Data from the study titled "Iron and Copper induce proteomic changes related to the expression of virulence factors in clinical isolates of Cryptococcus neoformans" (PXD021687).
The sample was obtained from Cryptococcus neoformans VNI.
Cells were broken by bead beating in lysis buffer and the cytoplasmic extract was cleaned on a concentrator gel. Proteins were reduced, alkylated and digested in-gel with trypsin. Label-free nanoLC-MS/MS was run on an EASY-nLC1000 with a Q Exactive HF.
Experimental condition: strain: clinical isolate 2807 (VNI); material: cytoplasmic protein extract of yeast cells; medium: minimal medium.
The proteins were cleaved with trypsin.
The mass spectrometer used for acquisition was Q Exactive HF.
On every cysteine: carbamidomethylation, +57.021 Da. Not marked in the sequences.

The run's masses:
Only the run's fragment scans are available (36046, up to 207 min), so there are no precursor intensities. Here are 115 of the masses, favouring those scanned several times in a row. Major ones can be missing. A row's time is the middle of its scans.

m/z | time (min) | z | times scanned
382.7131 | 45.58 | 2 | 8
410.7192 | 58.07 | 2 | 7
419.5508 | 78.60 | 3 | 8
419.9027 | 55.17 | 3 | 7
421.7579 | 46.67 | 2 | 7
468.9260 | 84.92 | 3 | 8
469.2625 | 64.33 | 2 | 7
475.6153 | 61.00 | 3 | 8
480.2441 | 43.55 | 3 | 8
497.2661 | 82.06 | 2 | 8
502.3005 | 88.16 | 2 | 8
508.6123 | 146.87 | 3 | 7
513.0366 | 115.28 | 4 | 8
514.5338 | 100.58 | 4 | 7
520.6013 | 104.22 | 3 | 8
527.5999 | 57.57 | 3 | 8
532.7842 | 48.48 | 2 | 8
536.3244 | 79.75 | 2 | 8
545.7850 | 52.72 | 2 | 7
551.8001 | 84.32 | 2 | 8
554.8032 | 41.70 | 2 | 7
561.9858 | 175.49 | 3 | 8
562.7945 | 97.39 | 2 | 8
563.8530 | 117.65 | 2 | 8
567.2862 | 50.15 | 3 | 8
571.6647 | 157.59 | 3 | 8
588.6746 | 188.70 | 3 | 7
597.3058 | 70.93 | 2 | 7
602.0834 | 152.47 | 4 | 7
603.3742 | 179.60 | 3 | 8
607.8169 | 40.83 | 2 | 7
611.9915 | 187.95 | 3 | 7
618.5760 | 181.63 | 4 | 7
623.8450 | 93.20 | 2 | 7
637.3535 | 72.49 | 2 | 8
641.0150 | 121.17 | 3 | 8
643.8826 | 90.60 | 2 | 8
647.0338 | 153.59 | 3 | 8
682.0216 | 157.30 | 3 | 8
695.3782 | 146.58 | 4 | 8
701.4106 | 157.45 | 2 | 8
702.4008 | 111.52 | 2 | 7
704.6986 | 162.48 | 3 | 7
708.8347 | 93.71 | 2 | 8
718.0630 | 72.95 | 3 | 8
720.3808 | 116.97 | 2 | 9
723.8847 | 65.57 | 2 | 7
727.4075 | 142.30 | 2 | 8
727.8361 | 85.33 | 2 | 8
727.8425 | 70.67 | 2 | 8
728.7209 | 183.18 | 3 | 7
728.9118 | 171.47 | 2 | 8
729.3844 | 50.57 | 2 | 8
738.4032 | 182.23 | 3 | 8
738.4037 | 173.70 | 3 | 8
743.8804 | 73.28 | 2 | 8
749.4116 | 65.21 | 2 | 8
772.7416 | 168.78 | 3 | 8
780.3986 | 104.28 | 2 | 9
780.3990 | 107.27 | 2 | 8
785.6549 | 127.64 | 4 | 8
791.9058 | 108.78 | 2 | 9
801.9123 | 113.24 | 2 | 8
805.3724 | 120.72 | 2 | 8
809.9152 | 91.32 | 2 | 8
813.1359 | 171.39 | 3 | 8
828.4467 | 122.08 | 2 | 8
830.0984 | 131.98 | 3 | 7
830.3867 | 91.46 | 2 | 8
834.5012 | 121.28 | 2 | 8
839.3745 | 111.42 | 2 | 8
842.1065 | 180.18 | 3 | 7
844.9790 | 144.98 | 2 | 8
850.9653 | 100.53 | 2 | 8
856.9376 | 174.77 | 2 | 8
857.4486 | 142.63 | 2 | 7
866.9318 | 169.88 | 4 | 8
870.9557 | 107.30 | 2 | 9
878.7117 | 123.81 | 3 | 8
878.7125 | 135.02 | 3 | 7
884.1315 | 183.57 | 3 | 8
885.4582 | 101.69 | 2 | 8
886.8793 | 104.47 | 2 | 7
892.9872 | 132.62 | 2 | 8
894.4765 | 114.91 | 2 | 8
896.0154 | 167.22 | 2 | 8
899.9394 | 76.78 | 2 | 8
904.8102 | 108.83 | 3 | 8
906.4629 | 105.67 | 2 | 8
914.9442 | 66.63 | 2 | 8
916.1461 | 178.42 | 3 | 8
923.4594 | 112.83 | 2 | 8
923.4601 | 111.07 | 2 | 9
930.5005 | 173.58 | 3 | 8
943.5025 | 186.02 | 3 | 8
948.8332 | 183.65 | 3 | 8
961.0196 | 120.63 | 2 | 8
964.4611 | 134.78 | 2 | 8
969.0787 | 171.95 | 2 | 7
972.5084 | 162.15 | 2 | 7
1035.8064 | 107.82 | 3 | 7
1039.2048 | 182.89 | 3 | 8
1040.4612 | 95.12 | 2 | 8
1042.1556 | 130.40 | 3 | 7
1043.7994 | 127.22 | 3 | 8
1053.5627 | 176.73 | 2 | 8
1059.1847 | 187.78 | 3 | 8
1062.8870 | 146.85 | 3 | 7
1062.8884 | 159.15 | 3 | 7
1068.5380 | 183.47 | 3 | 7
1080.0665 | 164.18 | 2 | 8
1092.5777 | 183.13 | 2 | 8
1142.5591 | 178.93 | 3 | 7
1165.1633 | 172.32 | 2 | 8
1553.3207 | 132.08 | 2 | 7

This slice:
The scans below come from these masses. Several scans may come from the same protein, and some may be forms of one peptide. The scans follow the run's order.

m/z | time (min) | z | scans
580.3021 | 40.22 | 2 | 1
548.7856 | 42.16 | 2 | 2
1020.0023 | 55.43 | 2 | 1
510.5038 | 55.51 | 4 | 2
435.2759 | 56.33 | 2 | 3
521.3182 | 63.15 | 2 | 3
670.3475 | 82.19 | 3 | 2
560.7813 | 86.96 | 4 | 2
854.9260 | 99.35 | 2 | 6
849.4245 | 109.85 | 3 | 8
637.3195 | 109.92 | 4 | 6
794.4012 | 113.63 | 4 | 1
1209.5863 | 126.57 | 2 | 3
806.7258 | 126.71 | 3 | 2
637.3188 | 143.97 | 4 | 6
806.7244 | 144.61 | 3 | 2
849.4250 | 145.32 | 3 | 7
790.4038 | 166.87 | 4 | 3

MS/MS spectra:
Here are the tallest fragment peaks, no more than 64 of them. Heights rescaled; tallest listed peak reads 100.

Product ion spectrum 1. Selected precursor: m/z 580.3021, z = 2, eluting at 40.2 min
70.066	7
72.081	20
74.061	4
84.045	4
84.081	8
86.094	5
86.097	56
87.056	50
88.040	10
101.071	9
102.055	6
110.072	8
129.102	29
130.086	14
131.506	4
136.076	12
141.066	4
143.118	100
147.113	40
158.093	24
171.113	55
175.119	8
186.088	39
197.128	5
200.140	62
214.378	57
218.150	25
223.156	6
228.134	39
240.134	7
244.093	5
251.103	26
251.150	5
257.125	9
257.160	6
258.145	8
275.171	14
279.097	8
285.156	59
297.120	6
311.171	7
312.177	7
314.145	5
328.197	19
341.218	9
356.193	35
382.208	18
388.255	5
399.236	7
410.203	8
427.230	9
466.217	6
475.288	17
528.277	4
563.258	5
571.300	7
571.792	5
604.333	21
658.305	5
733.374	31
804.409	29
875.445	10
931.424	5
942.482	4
Peak identities: {"147.113": "y1", "275.171": "y2", "388.255": "y3", "475.288": "y4", "604.333": "y5", "733.374": "y6", "804.409": "y7", "875.445": "y8", "171.113": "b2", "285.156": "b3", "356.193": "b4", "427.230": "b5", "129.102": "y1-H2O", "130.086": "y1-NH3", "258.145": "y2-NH3", "410.203": "b5-NH3", "143.118": "a2", "257.160": "a3", "328.197": "a4", "399.236": "a5", "571.300": "p-H2O²⁺", "571.792": "p-NH3²⁺", "158.093": "NA-CO internal", "186.088": "NA internal", "200.140": "LN-CO internal", "228.134": "LN internal", "257.125": "NAA internal", "84.045": "E-H2O immonium", "84.081": "K-NH3 immonium", "86.097": "L/I immonium", "87.056": "N immonium", "101.071": "Q immonium", "102.055": "E immonium"}
Possible sequences:
  GLNAAEESLQK (0.99)
From: Superoxide dismutase [Mn], mitochondrial (SOD2, J9VWW9)

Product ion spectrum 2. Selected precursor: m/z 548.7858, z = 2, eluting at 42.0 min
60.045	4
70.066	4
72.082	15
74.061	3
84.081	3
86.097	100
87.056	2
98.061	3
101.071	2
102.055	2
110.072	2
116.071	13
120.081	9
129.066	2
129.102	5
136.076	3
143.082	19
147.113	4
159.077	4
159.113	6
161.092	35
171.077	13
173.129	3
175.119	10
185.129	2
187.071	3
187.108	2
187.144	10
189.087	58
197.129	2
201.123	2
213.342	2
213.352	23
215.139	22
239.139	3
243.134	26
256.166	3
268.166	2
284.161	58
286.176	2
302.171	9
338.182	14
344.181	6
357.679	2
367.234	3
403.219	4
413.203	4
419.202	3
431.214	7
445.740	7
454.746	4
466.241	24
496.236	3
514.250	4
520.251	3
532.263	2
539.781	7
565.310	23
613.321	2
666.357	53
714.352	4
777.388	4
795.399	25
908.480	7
Peak identities: nothing assigned
Possible sequences: no peptide assigned

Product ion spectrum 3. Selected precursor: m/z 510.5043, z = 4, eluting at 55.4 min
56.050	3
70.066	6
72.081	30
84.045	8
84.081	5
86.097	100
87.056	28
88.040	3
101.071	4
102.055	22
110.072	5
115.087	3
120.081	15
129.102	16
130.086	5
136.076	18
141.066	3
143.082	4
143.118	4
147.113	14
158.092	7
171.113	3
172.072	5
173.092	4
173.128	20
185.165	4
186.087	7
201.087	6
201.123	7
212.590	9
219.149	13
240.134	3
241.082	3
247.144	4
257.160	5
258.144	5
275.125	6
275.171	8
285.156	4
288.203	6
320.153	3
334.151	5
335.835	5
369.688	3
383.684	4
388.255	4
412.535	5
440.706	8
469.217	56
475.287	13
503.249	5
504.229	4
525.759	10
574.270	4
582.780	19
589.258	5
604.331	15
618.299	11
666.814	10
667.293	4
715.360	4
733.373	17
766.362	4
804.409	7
Compared with scan 1, this peptide measures about 879.40 Da heavier. The peaks in common include that scan's y1, y2, y3, y4, y5, y6 and y7.
Peak identities: {"147.113": "y1", "275.171": "y2", "388.255": "y3", "475.287": "y4", "604.331": "y5", "733.373": "y6", "804.409": "y7", "275.125": "b2", "504.229": "b4", "667.293": "b5", "334.151": "b5²⁺", "766.362": "b6", "383.684": "b6²⁺", "440.706": "b7²⁺", "469.217": "b8²⁺", "525.759": "b9²⁺", "582.780": "b10²⁺", "618.299": "b11²⁺", "412.535": "b11³⁺", "129.102": "y1-H2O", "130.086": "y1-NH3", "257.160": "y2-H2O", "258.144": "y2-NH3", "715.360": "y6-H2O", "574.270": "b10-NH3²⁺", "115.087": "AA-CO internal", "143.082": "AA internal", "143.118": "GL-CO internal", "158.092": "NA-CO internal", "171.113": "GL internal", "172.072": "NG internal", "173.092": "AE-CO internal", "173.128": "SL-CO internal", "186.087": "NA internal", "201.087": "AE internal", "201.123": "SL internal", "285.156": "NGL internal", "72.081": "V immonium", "84.045": "E-H2O immonium", "84.081": "K-NH3 immonium", "86.097": "L/I immonium", "87.056": "N immonium", "101.071": "Q immonium", "102.055": "E immonium", "110.072": "H immonium", "136.076": "Y immonium"}
Possible sequences:
  HHQTYVNGLNAAEESLQK (0.99)
From: Superoxide dismutase [Mn], mitochondrial (SOD2, J9VWW9)

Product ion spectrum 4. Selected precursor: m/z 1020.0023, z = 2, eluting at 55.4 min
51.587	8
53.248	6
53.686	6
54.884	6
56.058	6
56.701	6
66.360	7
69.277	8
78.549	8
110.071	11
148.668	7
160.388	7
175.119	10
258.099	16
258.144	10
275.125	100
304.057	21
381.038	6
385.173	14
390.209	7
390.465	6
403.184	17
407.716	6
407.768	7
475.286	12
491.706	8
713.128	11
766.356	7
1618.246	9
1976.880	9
Same neutral mass as scan 3, at another charge and at about the same time. The peaks in common include scan 3's b2, b6 and y4.
Peak identities: {"475.286": "y4", "275.125": "b2", "403.184": "b3", "766.356": "b6", "258.144": "y2-NH3", "385.173": "b3-H2O", "110.071": "H immonium"}
Possible sequences:
  HHQTYVNGLNAAEESLQK (0.60)
From: Superoxide dismutase [Mn], mitochondrial (SOD2, J9VWW9), if the peptide is right

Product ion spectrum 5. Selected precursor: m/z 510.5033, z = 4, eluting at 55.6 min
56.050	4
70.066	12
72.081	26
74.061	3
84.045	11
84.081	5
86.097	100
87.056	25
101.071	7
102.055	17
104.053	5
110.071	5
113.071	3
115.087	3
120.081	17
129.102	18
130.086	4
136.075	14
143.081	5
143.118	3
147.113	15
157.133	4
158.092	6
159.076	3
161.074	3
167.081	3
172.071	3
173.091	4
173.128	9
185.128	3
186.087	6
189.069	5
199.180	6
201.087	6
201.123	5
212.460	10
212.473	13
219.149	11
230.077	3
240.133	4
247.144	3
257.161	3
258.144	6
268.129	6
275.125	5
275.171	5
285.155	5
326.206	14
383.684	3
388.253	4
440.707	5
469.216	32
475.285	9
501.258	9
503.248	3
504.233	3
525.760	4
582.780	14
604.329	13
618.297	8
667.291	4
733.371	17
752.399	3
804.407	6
Same precursor as scan 3 and at about the same time. Shared peaks include scan 3's b11²⁺, y1, y2, y3, y4, y5, y6 and y7.
Peak identities: {"147.113": "y1", "74.061": "y1²⁺", "275.171": "y2", "388.253": "y3", "475.285": "y4", "604.329": "y5", "733.371": "y6", "804.407": "y7", "275.125": "b2", "504.233": "b4", "667.291": "b5", "383.684": "b6²⁺", "440.707": "b7²⁺", "469.216": "b8²⁺", "525.760": "b9²⁺", "582.780": "b10²⁺", "618.297": "b11²⁺", "129.102": "y1-H2O", "130.086": "y1-NH3", "257.161": "y2-H2O", "258.144": "y2-NH3", "115.087": "AA-CO internal", "143.081": "AA internal", "158.092": "NA-CO internal", "172.071": "NG internal", "173.091": "AE-CO internal", "173.128": "SL-CO internal", "186.087": "NA internal", "201.087": "AE internal", "201.123": "SL internal", "285.155": "NGL internal", "72.081": "V immonium", "84.045": "E-H2O immonium", "84.081": "K-NH3 immonium", "86.097": "L/I immonium", "87.056": "N immonium", "101.071": "Q immonium", "102.055": "E immonium", "110.071": "H immonium", "136.075": "Y immonium"}
Possible sequences:
  HHQTYVNGLNAAEESLQK (0.99)
From: Superoxide dismutase [Mn], mitochondrial (SOD2, J9VWW9)

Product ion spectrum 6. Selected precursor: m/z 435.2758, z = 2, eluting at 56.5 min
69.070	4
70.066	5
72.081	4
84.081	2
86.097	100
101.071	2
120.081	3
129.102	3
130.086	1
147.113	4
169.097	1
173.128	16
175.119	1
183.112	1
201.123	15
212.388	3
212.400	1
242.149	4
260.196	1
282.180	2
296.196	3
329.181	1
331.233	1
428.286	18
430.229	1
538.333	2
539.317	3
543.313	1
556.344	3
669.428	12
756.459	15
Peak identities: {"147.113": "y1", "260.196": "y2", "331.233": "y3", "428.286": "y4", "556.344": "y5", "669.428": "y6", "756.459": "y7", "201.123": "b2", "539.317": "b5", "129.102": "y1-H2O", "130.086": "y1-NH3", "183.112": "b2-H2O", "296.196": "b3-H2O", "173.128": "a2", "169.097": "PA internal", "242.149": "LQ internal", "282.180": "PAL internal", "329.181": "SLQ internal", "70.066": "P immonium", "84.081": "K-NH3 immonium", "86.097": "L/I immonium", "101.071": "Q immonium"}
Possible sequences:
  ISLQPALK (0.99)
From: Superoxide dismutase [Mn], mitochondrial (SOD2, J9VWW9)

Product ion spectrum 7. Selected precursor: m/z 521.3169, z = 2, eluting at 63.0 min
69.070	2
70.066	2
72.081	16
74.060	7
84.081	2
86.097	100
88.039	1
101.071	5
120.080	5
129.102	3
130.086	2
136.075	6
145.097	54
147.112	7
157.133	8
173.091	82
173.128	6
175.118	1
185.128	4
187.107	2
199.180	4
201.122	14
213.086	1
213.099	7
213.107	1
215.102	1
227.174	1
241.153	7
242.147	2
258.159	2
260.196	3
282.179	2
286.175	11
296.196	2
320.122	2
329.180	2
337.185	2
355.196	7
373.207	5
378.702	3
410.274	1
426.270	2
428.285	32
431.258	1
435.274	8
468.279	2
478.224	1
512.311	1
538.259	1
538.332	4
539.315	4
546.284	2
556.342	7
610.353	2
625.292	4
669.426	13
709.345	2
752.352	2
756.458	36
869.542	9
Relative to scan 6, this peptide measures about 172.08 Da heavier. Recurring here: that scan's y1, y2, y4, y5, y6 and y7. Moved by the same mass: scan 6's b2 to 373.207 (b4 here).
Peak identities: {"147.112": "y1", "260.196": "y2", "428.285": "y4", "556.342": "y5", "669.426": "y6", "756.458": "y7", "869.542": "y8", "435.274": "y8²⁺", "173.091": "b2", "286.175": "b3", "373.207": "b4", "129.102": "y1-H2O", "130.086": "y1-NH3", "410.274": "y4-H2O", "539.315": "y5-NH3", "426.270": "y8-H2O²⁺", "355.196": "b4-H2O", "468.279": "b5-H2O", "74.060": "a1", "145.097": "a2", "512.311": "p-H2O²⁺", "157.133": "AI-CO internal", "173.128": "IS-CO internal", "185.128": "AI internal", "201.122": "IS internal", "242.147": "LQ internal", "282.179": "PAL internal", "329.180": "SLQ internal", "70.066": "P immonium", "84.081": "K-NH3 immonium", "86.097": "L/I immonium", "101.071": "Q immonium"}
Possible sequences:
  TAISLQPALK (0.99)
From: Superoxide dismutase [Mn], mitochondrial (SOD2, J9VWW9)

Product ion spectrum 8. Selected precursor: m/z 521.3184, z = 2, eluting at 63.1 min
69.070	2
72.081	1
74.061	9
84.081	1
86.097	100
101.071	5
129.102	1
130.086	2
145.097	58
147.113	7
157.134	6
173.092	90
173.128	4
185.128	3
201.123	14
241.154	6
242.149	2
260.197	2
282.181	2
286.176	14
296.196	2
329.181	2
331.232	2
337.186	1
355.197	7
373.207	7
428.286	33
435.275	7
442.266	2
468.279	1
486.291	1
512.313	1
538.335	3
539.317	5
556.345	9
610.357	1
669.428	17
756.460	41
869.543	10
The same precursor as scan 7 and at about the same time. Shared peaks include that scan's y1, y2, y4, y5, y6, y7, y8 and y8²⁺.
Peak identities: {"147.113": "y1", "260.197": "y2", "331.232": "y3", "428.286": "y4", "556.345": "y5", "669.428": "y6", "756.460": "y7", "869.543": "y8", "435.275": "y8²⁺", "173.092": "b2", "286.176": "b3", "373.207": "b4", "486.291": "b5", "129.102": "y1-H2O", "130.086": "y1-NH3", "539.317": "y5-NH3", "355.197": "b4-H2O", "468.279": "b5-H2O", "74.061": "a1", "145.097": "a2", "512.313": "p-H2O²⁺", "157.134": "AI-CO internal", "173.128": "IS-CO internal", "185.128": "AI internal", "201.123": "IS internal", "242.149": "LQ internal", "282.181": "PAL internal", "329.181": "SLQ internal", "442.266": "ISLQ internal", "84.081": "K-NH3 immonium", "86.097": "L/I immonium", "101.071": "Q immonium"}
Possible sequences:
  TAISLQPALK (0.99)
From: Superoxide dismutase [Mn], mitochondrial (SOD2, J9VWW9)

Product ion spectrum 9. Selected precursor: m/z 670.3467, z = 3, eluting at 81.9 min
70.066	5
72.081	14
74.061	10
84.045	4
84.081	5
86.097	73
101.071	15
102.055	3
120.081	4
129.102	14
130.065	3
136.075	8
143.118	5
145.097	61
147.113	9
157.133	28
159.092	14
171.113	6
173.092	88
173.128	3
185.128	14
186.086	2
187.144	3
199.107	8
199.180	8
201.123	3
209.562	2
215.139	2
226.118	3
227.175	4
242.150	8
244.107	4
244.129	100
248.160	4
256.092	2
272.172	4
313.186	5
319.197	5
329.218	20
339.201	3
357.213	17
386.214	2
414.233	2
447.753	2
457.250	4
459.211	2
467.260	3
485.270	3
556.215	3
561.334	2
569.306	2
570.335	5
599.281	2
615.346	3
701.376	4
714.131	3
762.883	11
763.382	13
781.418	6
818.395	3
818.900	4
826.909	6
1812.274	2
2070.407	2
Peak identities: {"147.113": "y1", "74.061": "y1²⁺", "248.160": "y2", "319.197": "y3", "561.334": "y5", "781.418": "y7", "447.753": "y8²⁺", "569.306": "y10²⁺", "762.883": "y14²⁺", "826.909": "y15²⁺", "173.092": "b2", "244.129": "b3", "357.213": "b4", "485.270": "b5", "129.102": "y1-H2O", "818.395": "y15-NH3²⁺", "226.118": "b3-H2O", "339.201": "b4-H2O", "467.260": "b5-H2O", "145.097": "a2", "329.218": "a4", "143.118": "LG-CO internal", "157.133": "AI-CO internal", "171.113": "LG internal", "185.128": "AI internal", "186.086": "QG internal", "242.150": "IQ internal", "244.107": "GW internal", "313.186": "AIQ internal", "84.045": "Q-NH3 immonium", "84.081": "K-NH3 immonium", "86.097": "L/I immonium", "101.071": "Q immonium", "136.075": "Y immonium", "159.092": "W immonium", "763.382": "y14²⁺ M+1", "818.900": "y15-NH3²⁺ M+1"}
Possible sequences:
  TAAIQGSGWGWLGYNKATK (0.99)
From: Superoxide dismutase [Mn], mitochondrial (SOD2, J9VWW9)

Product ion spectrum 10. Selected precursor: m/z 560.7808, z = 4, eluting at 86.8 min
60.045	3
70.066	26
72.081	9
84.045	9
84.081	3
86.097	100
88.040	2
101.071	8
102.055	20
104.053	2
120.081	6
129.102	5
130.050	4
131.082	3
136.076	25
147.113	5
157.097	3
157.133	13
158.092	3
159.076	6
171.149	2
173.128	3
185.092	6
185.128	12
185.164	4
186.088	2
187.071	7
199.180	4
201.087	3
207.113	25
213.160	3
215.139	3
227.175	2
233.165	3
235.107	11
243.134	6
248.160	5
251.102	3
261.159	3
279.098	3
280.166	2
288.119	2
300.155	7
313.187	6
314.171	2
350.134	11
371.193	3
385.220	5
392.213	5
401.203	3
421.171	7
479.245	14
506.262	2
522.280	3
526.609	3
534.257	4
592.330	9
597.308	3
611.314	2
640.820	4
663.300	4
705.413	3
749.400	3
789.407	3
Peak identities: {"147.113": "y1", "248.160": "y2", "385.220": "y3", "522.280": "y4", "749.400": "y6", "597.308": "y10²⁺", "640.820": "y11²⁺", "789.407": "y14²⁺", "526.609": "y14³⁺", "235.107": "b2", "350.134": "b3", "421.171": "b4", "534.257": "b5", "663.300": "b6", "129.102": "y1-H2O", "207.113": "a2", "506.262": "a5", "131.082": "SA-CO internal", "157.097": "PS-CO internal", "157.133": "AL-CO internal", "159.076": "SA internal", "185.092": "PS internal", "185.128": "AL internal", "187.071": "DA internal", "201.087": "AE internal", "215.139": "LE-CO internal", "243.134": "LE internal", "251.102": "YD-CO internal", "279.098": "YD internal", "288.119": "SAE internal", "300.155": "DAL internal", "314.171": "ALE internal", "401.203": "ISAE internal", "60.045": "S immonium", "70.066": "P immonium", "84.045": "E-H2O immonium", "84.081": "K-NH3 immonium", "86.097": "L/I immonium", "88.040": "D immonium", "102.055": "E immonium", "104.053": "M immonium", "136.076": "Y immonium"}
Possible sequences:
  AYDALEPSISAEIMNLHHTK (0.99)
From: Superoxide dismutase [Mn], mitochondrial (SOD2, J9VWW9)

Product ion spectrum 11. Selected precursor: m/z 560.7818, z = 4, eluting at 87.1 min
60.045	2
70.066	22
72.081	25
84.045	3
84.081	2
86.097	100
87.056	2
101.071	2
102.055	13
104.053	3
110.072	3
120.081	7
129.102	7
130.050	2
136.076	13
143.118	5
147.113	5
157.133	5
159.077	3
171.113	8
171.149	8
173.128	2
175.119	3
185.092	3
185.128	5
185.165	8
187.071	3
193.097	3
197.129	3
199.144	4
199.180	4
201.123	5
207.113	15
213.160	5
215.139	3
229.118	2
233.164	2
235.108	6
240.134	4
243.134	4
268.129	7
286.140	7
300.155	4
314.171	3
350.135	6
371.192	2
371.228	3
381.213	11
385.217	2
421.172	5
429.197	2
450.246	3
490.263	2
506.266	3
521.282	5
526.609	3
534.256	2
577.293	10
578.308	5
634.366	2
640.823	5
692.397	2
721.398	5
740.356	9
The same precursor as scan 10 and at about the same time. Shared peaks include scan 10's b2, b3, b4, b5, y1, y3, y11²⁺ and y14³⁺.
Peak identities: {"147.113": "y1", "385.217": "y3", "640.823": "y11²⁺", "526.609": "y14³⁺", "235.108": "b2", "350.135": "b3", "421.172": "b4", "534.256": "b5", "129.102": "y1-H2O", "207.113": "a2", "157.133": "AL-CO internal", "159.077": "SA internal", "173.128": "SI-CO internal", "185.092": "PS internal", "185.128": "AL internal", "187.071": "DA internal", "201.123": "SI internal", "215.139": "LE-CO internal", "243.134": "LE internal", "300.155": "DAL internal", "314.171": "ALE internal", "429.197": "DALE internal", "60.045": "S immonium", "70.066": "P immonium", "84.045": "E-H2O immonium", "84.081": "K-NH3 immonium", "86.097": "L/I immonium", "87.056": "N immonium", "102.055": "E immonium", "104.053": "M immonium", "110.072": "H immonium", "136.076": "Y immonium"}
Possible sequences:
  AYDALEPSISAEIMNLHHTK (0.65)
From: Superoxide dismutase [Mn], mitochondrial (SOD2, J9VWW9), if the peptide is right

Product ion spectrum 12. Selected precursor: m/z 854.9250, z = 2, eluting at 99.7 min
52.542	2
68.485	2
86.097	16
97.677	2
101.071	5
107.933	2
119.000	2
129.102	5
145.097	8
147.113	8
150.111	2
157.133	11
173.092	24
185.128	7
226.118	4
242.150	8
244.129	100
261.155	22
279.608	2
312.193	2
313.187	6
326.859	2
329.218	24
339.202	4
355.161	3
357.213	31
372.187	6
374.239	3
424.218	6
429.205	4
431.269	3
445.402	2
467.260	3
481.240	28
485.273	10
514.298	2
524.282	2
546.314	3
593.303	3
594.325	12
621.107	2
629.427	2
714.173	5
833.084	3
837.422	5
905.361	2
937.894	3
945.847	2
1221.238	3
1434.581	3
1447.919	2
Against scan 9, the neutral mass is about 300.18 Da lighter. The peaks in common include that scan's b2, b3, b4, b5 and y1. Shifted by that mass: scan 9's y5 to 261.155 (y2 here), y7 to 481.240 (y4 here).
Peak identities: {"147.113": "y1", "261.155": "y2", "424.218": "y3", "481.240": "y4", "594.325": "y5", "837.422": "y7", "173.092": "b2", "244.129": "b3", "357.213": "b4", "485.273": "b5", "129.102": "y1-H2O", "226.118": "b3-H2O", "339.202": "b4-H2O", "467.260": "b5-H2O", "524.282": "b6-H2O", "145.097": "a2", "329.218": "a4", "157.133": "AI-CO internal", "185.128": "AI internal", "242.150": "IQ internal", "313.187": "AIQ internal", "86.097": "L/I immonium", "101.071": "Q immonium"}
Possible sequences:
  TAAIQGSGWGWLGYNK (0.99)
From: Superoxide dismutase [Mn], mitochondrial (SOD2, J9VWW9)

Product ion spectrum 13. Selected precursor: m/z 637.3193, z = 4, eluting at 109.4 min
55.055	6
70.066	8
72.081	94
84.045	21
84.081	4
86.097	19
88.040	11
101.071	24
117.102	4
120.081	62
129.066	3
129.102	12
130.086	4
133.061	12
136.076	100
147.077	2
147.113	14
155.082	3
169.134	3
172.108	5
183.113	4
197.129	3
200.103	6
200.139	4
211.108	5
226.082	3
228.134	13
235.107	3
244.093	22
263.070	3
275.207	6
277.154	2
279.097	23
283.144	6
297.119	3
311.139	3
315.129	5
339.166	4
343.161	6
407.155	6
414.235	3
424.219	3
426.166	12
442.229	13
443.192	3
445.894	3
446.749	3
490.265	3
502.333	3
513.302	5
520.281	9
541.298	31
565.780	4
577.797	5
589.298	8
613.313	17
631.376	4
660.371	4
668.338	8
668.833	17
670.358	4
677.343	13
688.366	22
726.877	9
Peak identities: {"147.113": "y1", "275.207": "y2", "502.333": "y4", "631.376": "y5", "446.749": "y8²⁺", "520.281": "y9²⁺", "577.797": "y10²⁺", "613.313": "y11²⁺", "677.343": "y12²⁺", "726.877": "y13²⁺", "197.129": "b2", "442.229": "b5", "541.298": "b6", "688.366": "b7", "129.102": "y1-H2O", "130.086": "y1-NH3", "668.338": "y12-H2O²⁺", "668.833": "y12-NH3²⁺", "424.219": "b5-H2O", "670.358": "b7-H2O", "169.134": "a2", "414.235": "a5", "513.302": "a6", "660.371": "a7", "172.108": "QA-CO internal", "200.103": "QA internal", "200.139": "QV-CO internal", "228.134": "QV internal", "244.093": "DQ internal", "279.097": "YD internal", "283.144": "FY-CO internal", "311.139": "FY internal", "315.129": "QAD internal", "343.161": "DQV internal", "407.155": "YDQ internal", "426.166": "FYD internal", "589.298": "PTSGVF internal", "70.066": "P immonium", "72.081": "V immonium", "84.045": "E-H2O immonium", "84.081": "K-NH3 immonium", "86.097": "L/I immonium", "88.040": "D immonium", "101.071": "Q immonium", "120.081": "F immonium", "136.076": "Y immonium"}
Possible sequences:
  VPTSGVFYDQVQADFGGFENLKK (0.99)
From: Superoxide dismutase [Mn], mitochondrial (SOD2, J9VWW9)

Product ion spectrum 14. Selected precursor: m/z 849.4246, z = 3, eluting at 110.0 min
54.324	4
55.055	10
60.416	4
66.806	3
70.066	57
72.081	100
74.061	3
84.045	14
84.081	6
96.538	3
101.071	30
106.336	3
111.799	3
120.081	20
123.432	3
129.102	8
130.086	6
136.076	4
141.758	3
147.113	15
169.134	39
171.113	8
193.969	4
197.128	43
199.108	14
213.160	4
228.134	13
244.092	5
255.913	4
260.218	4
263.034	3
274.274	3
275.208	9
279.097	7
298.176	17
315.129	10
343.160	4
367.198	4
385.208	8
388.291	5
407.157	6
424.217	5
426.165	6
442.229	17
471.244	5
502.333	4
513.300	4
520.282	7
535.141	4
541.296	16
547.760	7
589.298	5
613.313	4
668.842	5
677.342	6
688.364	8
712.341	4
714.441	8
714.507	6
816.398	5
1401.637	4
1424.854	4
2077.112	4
The same neutral mass as scan 13, in a different charge state. The peaks in common include that scan's b6, b7, y1, y2, y4, y9²⁺, y11²⁺ and y12²⁺.
Peak identities: {"147.113": "y1", "74.061": "y1²⁺", "275.208": "y2", "388.291": "y3", "502.333": "y4", "520.282": "y9²⁺", "613.313": "y11²⁺", "677.342": "y12²⁺", "816.398": "y22³⁺", "197.128": "b2", "298.176": "b3", "385.208": "b4", "442.229": "b5", "541.296": "b6", "688.364": "b7", "129.102": "y1-H2O", "130.086": "y1-NH3", "367.198": "b4-H2O", "424.217": "b5-H2O", "169.134": "a2", "513.300": "a6", "171.113": "PT-CO internal", "199.108": "PT internal", "228.134": "QV internal", "244.092": "DQ internal", "279.097": "YD internal", "315.129": "QAD internal", "343.160": "DQV internal", "407.157": "YDQ internal", "426.165": "FYD internal", "589.298": "PTSGVF internal", "70.066": "P immonium", "72.081": "V immonium", "84.045": "E-H2O immonium", "84.081": "K-NH3 immonium", "101.071": "Q immonium", "120.081": "F immonium", "136.076": "Y immonium"}
Possible sequences:
  VPTSGVFYDQVQADFGGFENLKK (0.98)
From: Superoxide dismutase [Mn], mitochondrial (SOD2, J9VWW9)

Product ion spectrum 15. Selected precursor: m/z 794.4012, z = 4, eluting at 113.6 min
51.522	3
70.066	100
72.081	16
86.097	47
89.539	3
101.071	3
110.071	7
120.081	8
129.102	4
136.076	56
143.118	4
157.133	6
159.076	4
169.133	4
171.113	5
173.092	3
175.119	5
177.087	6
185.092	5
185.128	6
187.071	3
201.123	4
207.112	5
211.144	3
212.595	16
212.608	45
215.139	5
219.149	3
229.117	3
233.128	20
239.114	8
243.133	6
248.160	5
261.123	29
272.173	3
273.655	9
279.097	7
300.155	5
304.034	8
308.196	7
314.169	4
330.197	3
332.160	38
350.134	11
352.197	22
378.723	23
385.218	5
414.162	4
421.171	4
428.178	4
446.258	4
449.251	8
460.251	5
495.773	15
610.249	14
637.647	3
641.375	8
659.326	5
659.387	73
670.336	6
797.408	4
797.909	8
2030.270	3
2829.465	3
Peak identities: {"248.160": "y2", "385.218": "y3", "797.408": "y14²⁺", "239.114": "b2", "352.197": "b3", "449.251": "b4", "273.655": "b5²⁺", "659.387": "b6", "330.197": "b6²⁺", "378.723": "b7²⁺", "460.251": "b8²⁺", "495.773": "b9²⁺", "670.336": "b12²⁺", "129.102": "y1-H2O", "641.375": "b6-H2O", "157.133": "AL-CO internal", "159.076": "SA internal", "185.092": "PS internal", "185.128": "AL internal", "187.071": "DA internal", "201.123": "SI internal", "211.144": "LP internal", "215.139": "TL internal", "233.128": "PY-CO internal", "243.133": "LE internal", "261.123": "PY internal", "279.097": "YD internal", "300.155": "DAL internal", "308.196": "LPP internal", "314.169": "ALE internal", "332.160": "PYA internal", "350.134": "AYD internal", "421.171": "AYDA internal", "610.249": "PYAYD internal", "70.066": "P immonium", "86.097": "L/I immonium", "110.071": "H immonium", "136.076": "Y immonium"}
Possible sequences:
  HTLPPLPYAYDALEPSISAEIM[Oxidation]NLHHTK (0.90)
From: Superoxide dismutase [Mn], mitochondrial (SOD2, J9VWW9)

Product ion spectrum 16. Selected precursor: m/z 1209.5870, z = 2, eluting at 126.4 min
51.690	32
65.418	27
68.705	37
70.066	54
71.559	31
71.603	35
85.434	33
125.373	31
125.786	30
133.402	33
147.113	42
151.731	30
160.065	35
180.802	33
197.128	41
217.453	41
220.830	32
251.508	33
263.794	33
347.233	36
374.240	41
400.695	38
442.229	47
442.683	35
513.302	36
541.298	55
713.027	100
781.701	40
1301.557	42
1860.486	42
Relative to scan 13, this peptide measures about 128.09 Da lighter. Shared peaks include that scan's b2, b5, b6 and y1. Shifted by that mass: that scan's y4 to 374.240 (y3 here).
Peak identities: {"147.113": "y1", "374.240": "y3", "197.128": "b2", "442.229": "b5", "541.298": "b6", "513.302": "a6", "70.066": "P immonium"}
Possible sequences:
  VPTSGVFYDQVQADFGGFENLK (0.60)
From: Superoxide dismutase [Mn], mitochondrial (SOD2, J9VWW9), if the peptide is right

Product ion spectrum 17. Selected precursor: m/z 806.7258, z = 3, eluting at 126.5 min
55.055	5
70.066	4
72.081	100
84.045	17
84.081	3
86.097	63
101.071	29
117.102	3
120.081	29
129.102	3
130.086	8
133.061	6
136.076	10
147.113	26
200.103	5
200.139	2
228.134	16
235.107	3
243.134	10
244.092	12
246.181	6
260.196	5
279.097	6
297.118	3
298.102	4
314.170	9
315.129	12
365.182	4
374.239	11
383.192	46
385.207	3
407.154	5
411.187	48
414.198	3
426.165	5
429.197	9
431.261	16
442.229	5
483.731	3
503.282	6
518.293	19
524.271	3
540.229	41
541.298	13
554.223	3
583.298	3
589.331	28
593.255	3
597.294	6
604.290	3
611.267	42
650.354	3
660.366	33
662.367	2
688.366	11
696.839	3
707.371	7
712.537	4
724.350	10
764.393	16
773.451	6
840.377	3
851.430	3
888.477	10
Compared with scan 13, the neutral mass is about 128.09 Da lighter. The peaks in common include that scan's b5, b6, b7 and y1. Shifted by that mass: that scan's y4 to 374.239 (y3 here), y5 to 503.282 (y4 here).
Peak identities: {"147.113": "y1", "260.196": "y2", "374.239": "y3", "503.282": "y4", "650.354": "y5", "707.371": "y6", "764.393": "y7", "385.207": "b4", "442.229": "b5", "541.298": "b6", "688.366": "b7", "851.430": "b8", "129.102": "y1-H2O", "130.086": "y1-NH3", "604.290": "y11-H2O²⁺", "660.366": "a7", "315.129": "QAD internal", "407.154": "YDQ internal", "414.198": "VQAD internal", "426.165": "FYD internal", "554.223": "FYDQ internal", "70.066": "P immonium", "72.081": "V immonium", "84.045": "E-H2O immonium", "84.081": "K-NH3 immonium", "86.097": "L/I immonium", "101.071": "Q immonium", "120.081": "F immonium", "136.076": "Y immonium"}
Possible sequences:
  VPTSGVFYDQVQADFGGFENLK (0.99)
From: Superoxide dismutase [Mn], mitochondrial (SOD2, J9VWW9)

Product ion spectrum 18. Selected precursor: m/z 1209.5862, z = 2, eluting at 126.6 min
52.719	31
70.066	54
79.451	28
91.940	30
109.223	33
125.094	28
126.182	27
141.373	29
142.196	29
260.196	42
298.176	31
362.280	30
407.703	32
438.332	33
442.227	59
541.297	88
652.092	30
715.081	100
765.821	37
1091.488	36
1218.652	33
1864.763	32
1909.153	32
Same neutral mass as scan 17, at another charge and at about the same time. The peaks in common include scan 17's b5, b6 and y2.
Peak identities: {"260.196": "y2", "298.176": "b3", "442.227": "b5", "541.297": "b6", "70.066": "P immonium"}
Possible sequences:
  VPTSGVFYDQVQADFGGFENLK (0.60)
From: Superoxide dismutase [Mn], mitochondrial (SOD2, J9VWW9), if the peptide is right

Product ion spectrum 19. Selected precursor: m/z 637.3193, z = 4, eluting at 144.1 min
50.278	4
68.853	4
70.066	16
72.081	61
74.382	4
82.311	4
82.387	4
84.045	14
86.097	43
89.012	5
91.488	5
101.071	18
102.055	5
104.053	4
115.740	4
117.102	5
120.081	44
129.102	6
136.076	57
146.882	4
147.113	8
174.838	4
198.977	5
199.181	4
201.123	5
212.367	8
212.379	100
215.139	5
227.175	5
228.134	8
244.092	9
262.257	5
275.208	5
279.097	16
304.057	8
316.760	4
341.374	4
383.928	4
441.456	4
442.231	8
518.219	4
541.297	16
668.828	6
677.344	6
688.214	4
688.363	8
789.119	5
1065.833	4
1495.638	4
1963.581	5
Same precursor as scan 13, but 35 min later. The peaks in common include scan 13's b5, b6, b7, y1, y2 and y12²⁺.
Peak identities: {"147.113": "y1", "275.208": "y2", "677.344": "y12²⁺", "442.231": "b5", "541.297": "b6", "688.363": "b7", "129.102": "y1-H2O", "668.828": "y12-NH3²⁺", "228.134": "QV internal", "244.092": "DQ internal", "279.097": "YD internal", "70.066": "P immonium", "72.081": "V immonium", "84.045": "E-H2O immonium", "86.097": "L/I immonium", "101.071": "Q immonium", "102.055": "E immonium", "120.081": "F immonium", "136.076": "Y immonium"}
Possible sequences:
  VPTSGVFYDQVQADFGGFENLKK (0.90)
From: Superoxide dismutase [Mn], mitochondrial (SOD2, J9VWW9)

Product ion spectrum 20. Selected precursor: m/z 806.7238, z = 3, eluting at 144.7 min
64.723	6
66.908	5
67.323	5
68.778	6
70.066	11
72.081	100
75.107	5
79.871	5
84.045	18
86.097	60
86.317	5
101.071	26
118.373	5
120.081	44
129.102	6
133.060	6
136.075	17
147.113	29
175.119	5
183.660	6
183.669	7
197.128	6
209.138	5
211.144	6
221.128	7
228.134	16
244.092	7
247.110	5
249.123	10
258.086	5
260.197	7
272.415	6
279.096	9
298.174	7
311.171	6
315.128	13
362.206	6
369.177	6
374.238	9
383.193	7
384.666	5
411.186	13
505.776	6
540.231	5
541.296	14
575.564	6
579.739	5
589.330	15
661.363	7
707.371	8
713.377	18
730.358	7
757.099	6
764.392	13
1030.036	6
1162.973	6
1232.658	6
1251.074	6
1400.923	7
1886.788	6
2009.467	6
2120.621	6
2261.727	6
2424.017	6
The same precursor as scan 17, but 18 min later. Shared peaks include scan 17's b6, y1, y2, y3, y6 and y7.
Peak identities: {"147.113": "y1", "260.197": "y2", "374.238": "y3", "707.371": "y6", "764.392": "y7", "197.128": "b2", "298.174": "b3", "541.296": "b6", "129.102": "y1-H2O", "228.134": "QV internal", "244.092": "DQ internal", "279.096": "YD internal", "315.128": "QAD internal", "70.066": "P immonium", "72.081": "V immonium", "84.045": "E-H2O immonium", "86.097": "L/I immonium", "101.071": "Q immonium", "120.081": "F immonium", "136.075": "Y immonium"}
Possible sequences:
  VPTSGVFYDQVQADFGGFENLK (0.90)
From: Superoxide dismutase [Mn], mitochondrial (SOD2, J9VWW9)

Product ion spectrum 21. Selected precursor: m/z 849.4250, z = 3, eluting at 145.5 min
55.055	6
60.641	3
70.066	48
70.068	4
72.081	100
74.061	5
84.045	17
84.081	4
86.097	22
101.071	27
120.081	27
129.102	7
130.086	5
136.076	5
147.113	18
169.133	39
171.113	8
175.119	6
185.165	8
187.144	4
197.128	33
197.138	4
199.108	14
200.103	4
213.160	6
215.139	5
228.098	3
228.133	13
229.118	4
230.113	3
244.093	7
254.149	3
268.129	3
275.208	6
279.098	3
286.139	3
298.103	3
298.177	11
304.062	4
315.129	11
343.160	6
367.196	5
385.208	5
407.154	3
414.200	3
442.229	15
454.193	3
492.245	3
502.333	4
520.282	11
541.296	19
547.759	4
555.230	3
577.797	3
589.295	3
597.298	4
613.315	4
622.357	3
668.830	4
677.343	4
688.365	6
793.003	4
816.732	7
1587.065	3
The same precursor as scan 14, but 36 min later. The peaks in common include that scan's b7, y1, y1²⁺, y2, y4, y9²⁺, y11²⁺ and y12²⁺.
Peak identities: {"147.113": "y1", "74.061": "y1²⁺", "275.208": "y2", "502.333": "y4", "520.282": "y9²⁺", "577.797": "y10²⁺", "613.315": "y11²⁺", "677.343": "y12²⁺", "197.128": "b2", "298.177": "b3", "385.208": "b4", "442.229": "b5", "541.296": "b6", "688.365": "b7", "129.102": "y1-H2O", "130.086": "y1-NH3", "668.830": "y12-NH3²⁺", "367.196": "b4-H2O", "169.133": "a2", "171.113": "PT-CO internal", "199.108": "PT internal", "200.103": "QA internal", "228.133": "QV internal", "244.093": "DQ internal", "268.129": "PTS-H2O internal", "279.098": "YD internal", "286.139": "PTS internal", "315.129": "QAD internal", "343.160": "DQV internal", "407.154": "YDQ internal", "414.200": "VQAD internal", "589.295": "PTSGVF internal", "70.066": "P immonium", "72.081": "V immonium", "84.045": "E-H2O immonium", "84.081": "K-NH3 immonium", "86.097": "L/I immonium", "101.071": "Q immonium", "120.081": "F immonium", "136.076": "Y immonium"}
Possible sequences:
  VPTSGVFYDQVQADFGGFENLKK (0.99)
From: Superoxide dismutase [Mn], mitochondrial (SOD2, J9VWW9)

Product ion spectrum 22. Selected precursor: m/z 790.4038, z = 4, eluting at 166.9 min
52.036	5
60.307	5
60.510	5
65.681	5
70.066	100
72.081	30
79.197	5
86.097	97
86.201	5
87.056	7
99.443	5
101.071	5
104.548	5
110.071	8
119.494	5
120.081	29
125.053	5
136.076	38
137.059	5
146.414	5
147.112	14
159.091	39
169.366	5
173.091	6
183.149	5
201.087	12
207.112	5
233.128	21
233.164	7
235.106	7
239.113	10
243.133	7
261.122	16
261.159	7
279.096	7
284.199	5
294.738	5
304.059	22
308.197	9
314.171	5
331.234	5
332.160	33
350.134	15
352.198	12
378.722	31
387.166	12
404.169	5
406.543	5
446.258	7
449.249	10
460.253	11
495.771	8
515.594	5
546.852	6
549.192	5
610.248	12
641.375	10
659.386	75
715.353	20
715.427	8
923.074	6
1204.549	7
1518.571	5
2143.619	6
Relative to scan 15, this peptide measures about 15.99 Da lighter. Recurring here: that scan's b2, b3, b4, b6, b7²⁺, b8²⁺ and b9²⁺.
Peak identities: {"147.112": "y1", "239.113": "b2", "352.198": "b3", "449.249": "b4", "659.386": "b6", "378.722": "b7²⁺", "460.253": "b8²⁺", "495.771": "b9²⁺", "641.375": "b6-H2O", "173.091": "AE-CO internal", "201.087": "AE internal", "207.112": "YA-CO internal", "233.128": "PY-CO internal", "235.106": "YA internal", "243.133": "LE internal", "261.122": "PY internal", "279.096": "YD internal", "308.197": "LPP internal", "314.171": "ALE internal", "332.160": "PYA internal", "350.134": "AYD internal", "610.248": "PYAYD internal", "70.066": "P immonium", "86.097": "L/I immonium", "87.056": "N immonium", "110.071": "H immonium", "136.076": "Y immonium"}
Possible sequences:
  HTLPPLPYAYDALEPSISAEIMNLHHTK (0.90)
From: Superoxide dismutase [Mn], mitochondrial (SOD2, J9VWW9)

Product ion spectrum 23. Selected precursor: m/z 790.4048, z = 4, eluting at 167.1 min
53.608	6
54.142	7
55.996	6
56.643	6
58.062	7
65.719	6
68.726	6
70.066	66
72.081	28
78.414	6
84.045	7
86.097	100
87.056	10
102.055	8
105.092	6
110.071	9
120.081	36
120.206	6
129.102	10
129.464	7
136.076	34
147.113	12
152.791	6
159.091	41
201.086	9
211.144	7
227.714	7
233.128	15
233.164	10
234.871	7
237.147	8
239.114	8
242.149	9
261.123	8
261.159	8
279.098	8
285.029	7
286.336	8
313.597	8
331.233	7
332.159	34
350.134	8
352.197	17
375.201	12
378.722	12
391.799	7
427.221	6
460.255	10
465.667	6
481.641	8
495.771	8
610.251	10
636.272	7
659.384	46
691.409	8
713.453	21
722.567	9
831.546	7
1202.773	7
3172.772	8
Same precursor as scan 22 and at about the same time. The peaks in common include scan 22's b2, b3, b6, b7²⁺, b8²⁺, b9²⁺ and y1.
Peak identities: {"147.113": "y1", "375.201": "y6²⁺", "239.114": "b2", "352.197": "b3", "659.384": "b6", "378.722": "b7²⁺", "460.255": "b8²⁺", "495.771": "b9²⁺", "129.102": "y1-H2O", "201.086": "AE internal", "211.144": "LP internal", "233.128": "PY-CO internal", "261.123": "PY internal", "279.098": "YD internal", "332.159": "PYA internal", "350.134": "AYD internal", "610.251": "PYAYD internal", "70.066": "P immonium", "84.045": "E-H2O immonium", "86.097": "L/I immonium", "87.056": "N immonium", "102.055": "E immonium", "110.071": "H immonium", "136.076": "Y immonium"}
Possible sequences:
  HTLPPLPYAYDALEPSISAEIMNLHHTK (0.90)
From: Superoxide dismutase [Mn], mitochondrial (SOD2, J9VWW9)

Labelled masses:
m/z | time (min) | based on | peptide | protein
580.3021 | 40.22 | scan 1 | GLNAAEESLQK | SOD2
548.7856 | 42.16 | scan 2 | not assigned | -
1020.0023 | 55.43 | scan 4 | HHQTYVNGLNAAEESLQK (uncertain) | SOD2, if the peptide is right
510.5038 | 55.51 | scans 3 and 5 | HHQTYVNGLNAAEESLQK | SOD2
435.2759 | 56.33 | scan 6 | ISLQPALK | SOD2
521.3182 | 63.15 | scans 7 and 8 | TAISLQPALK | SOD2
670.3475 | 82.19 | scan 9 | TAAIQGSGWGWLGYNKATK | SOD2
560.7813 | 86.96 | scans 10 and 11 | AYDALEPSISAEIMNLHHTK | SOD2
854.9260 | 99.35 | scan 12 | TAAIQGSGWGWLGYNK | SOD2
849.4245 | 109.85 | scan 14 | VPTSGVFYDQVQADFGGFENLKK | SOD2
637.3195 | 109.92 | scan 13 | VPTSGVFYDQVQADFGGFENLKK | SOD2
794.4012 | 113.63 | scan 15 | HTLPPLPYAYDALEPSISAEIM[Oxidation]NLHHTK | SOD2
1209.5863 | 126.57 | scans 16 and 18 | VPTSGVFYDQVQADFGGFENLK (uncertain) | SOD2, if the peptide is right
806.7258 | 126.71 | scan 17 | VPTSGVFYDQVQADFGGFENLK | SOD2
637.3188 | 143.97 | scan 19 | VPTSGVFYDQVQADFGGFENLKK | SOD2
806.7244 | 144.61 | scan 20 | VPTSGVFYDQVQADFGGFENLK | SOD2
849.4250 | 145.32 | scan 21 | VPTSGVFYDQVQADFGGFENLKK | SOD2
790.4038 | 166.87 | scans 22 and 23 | HTLPPLPYAYDALEPSISAEIMNLHHTK | SOD2

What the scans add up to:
- Scans 1, 3, 5, 6, 7, 8, 9, 10, 12, 13, 14, 15, 17, 19, 20, 21, 22 and 23: 10 peptides of Superoxide dismutase [Mn], mitochondrial (SOD2, J9VWW9). These scans cover residues 29-74, 83-92, 118-140 and 146-164 of its 225 residues. Scans 4, 11, 16 and 18 may belong here too.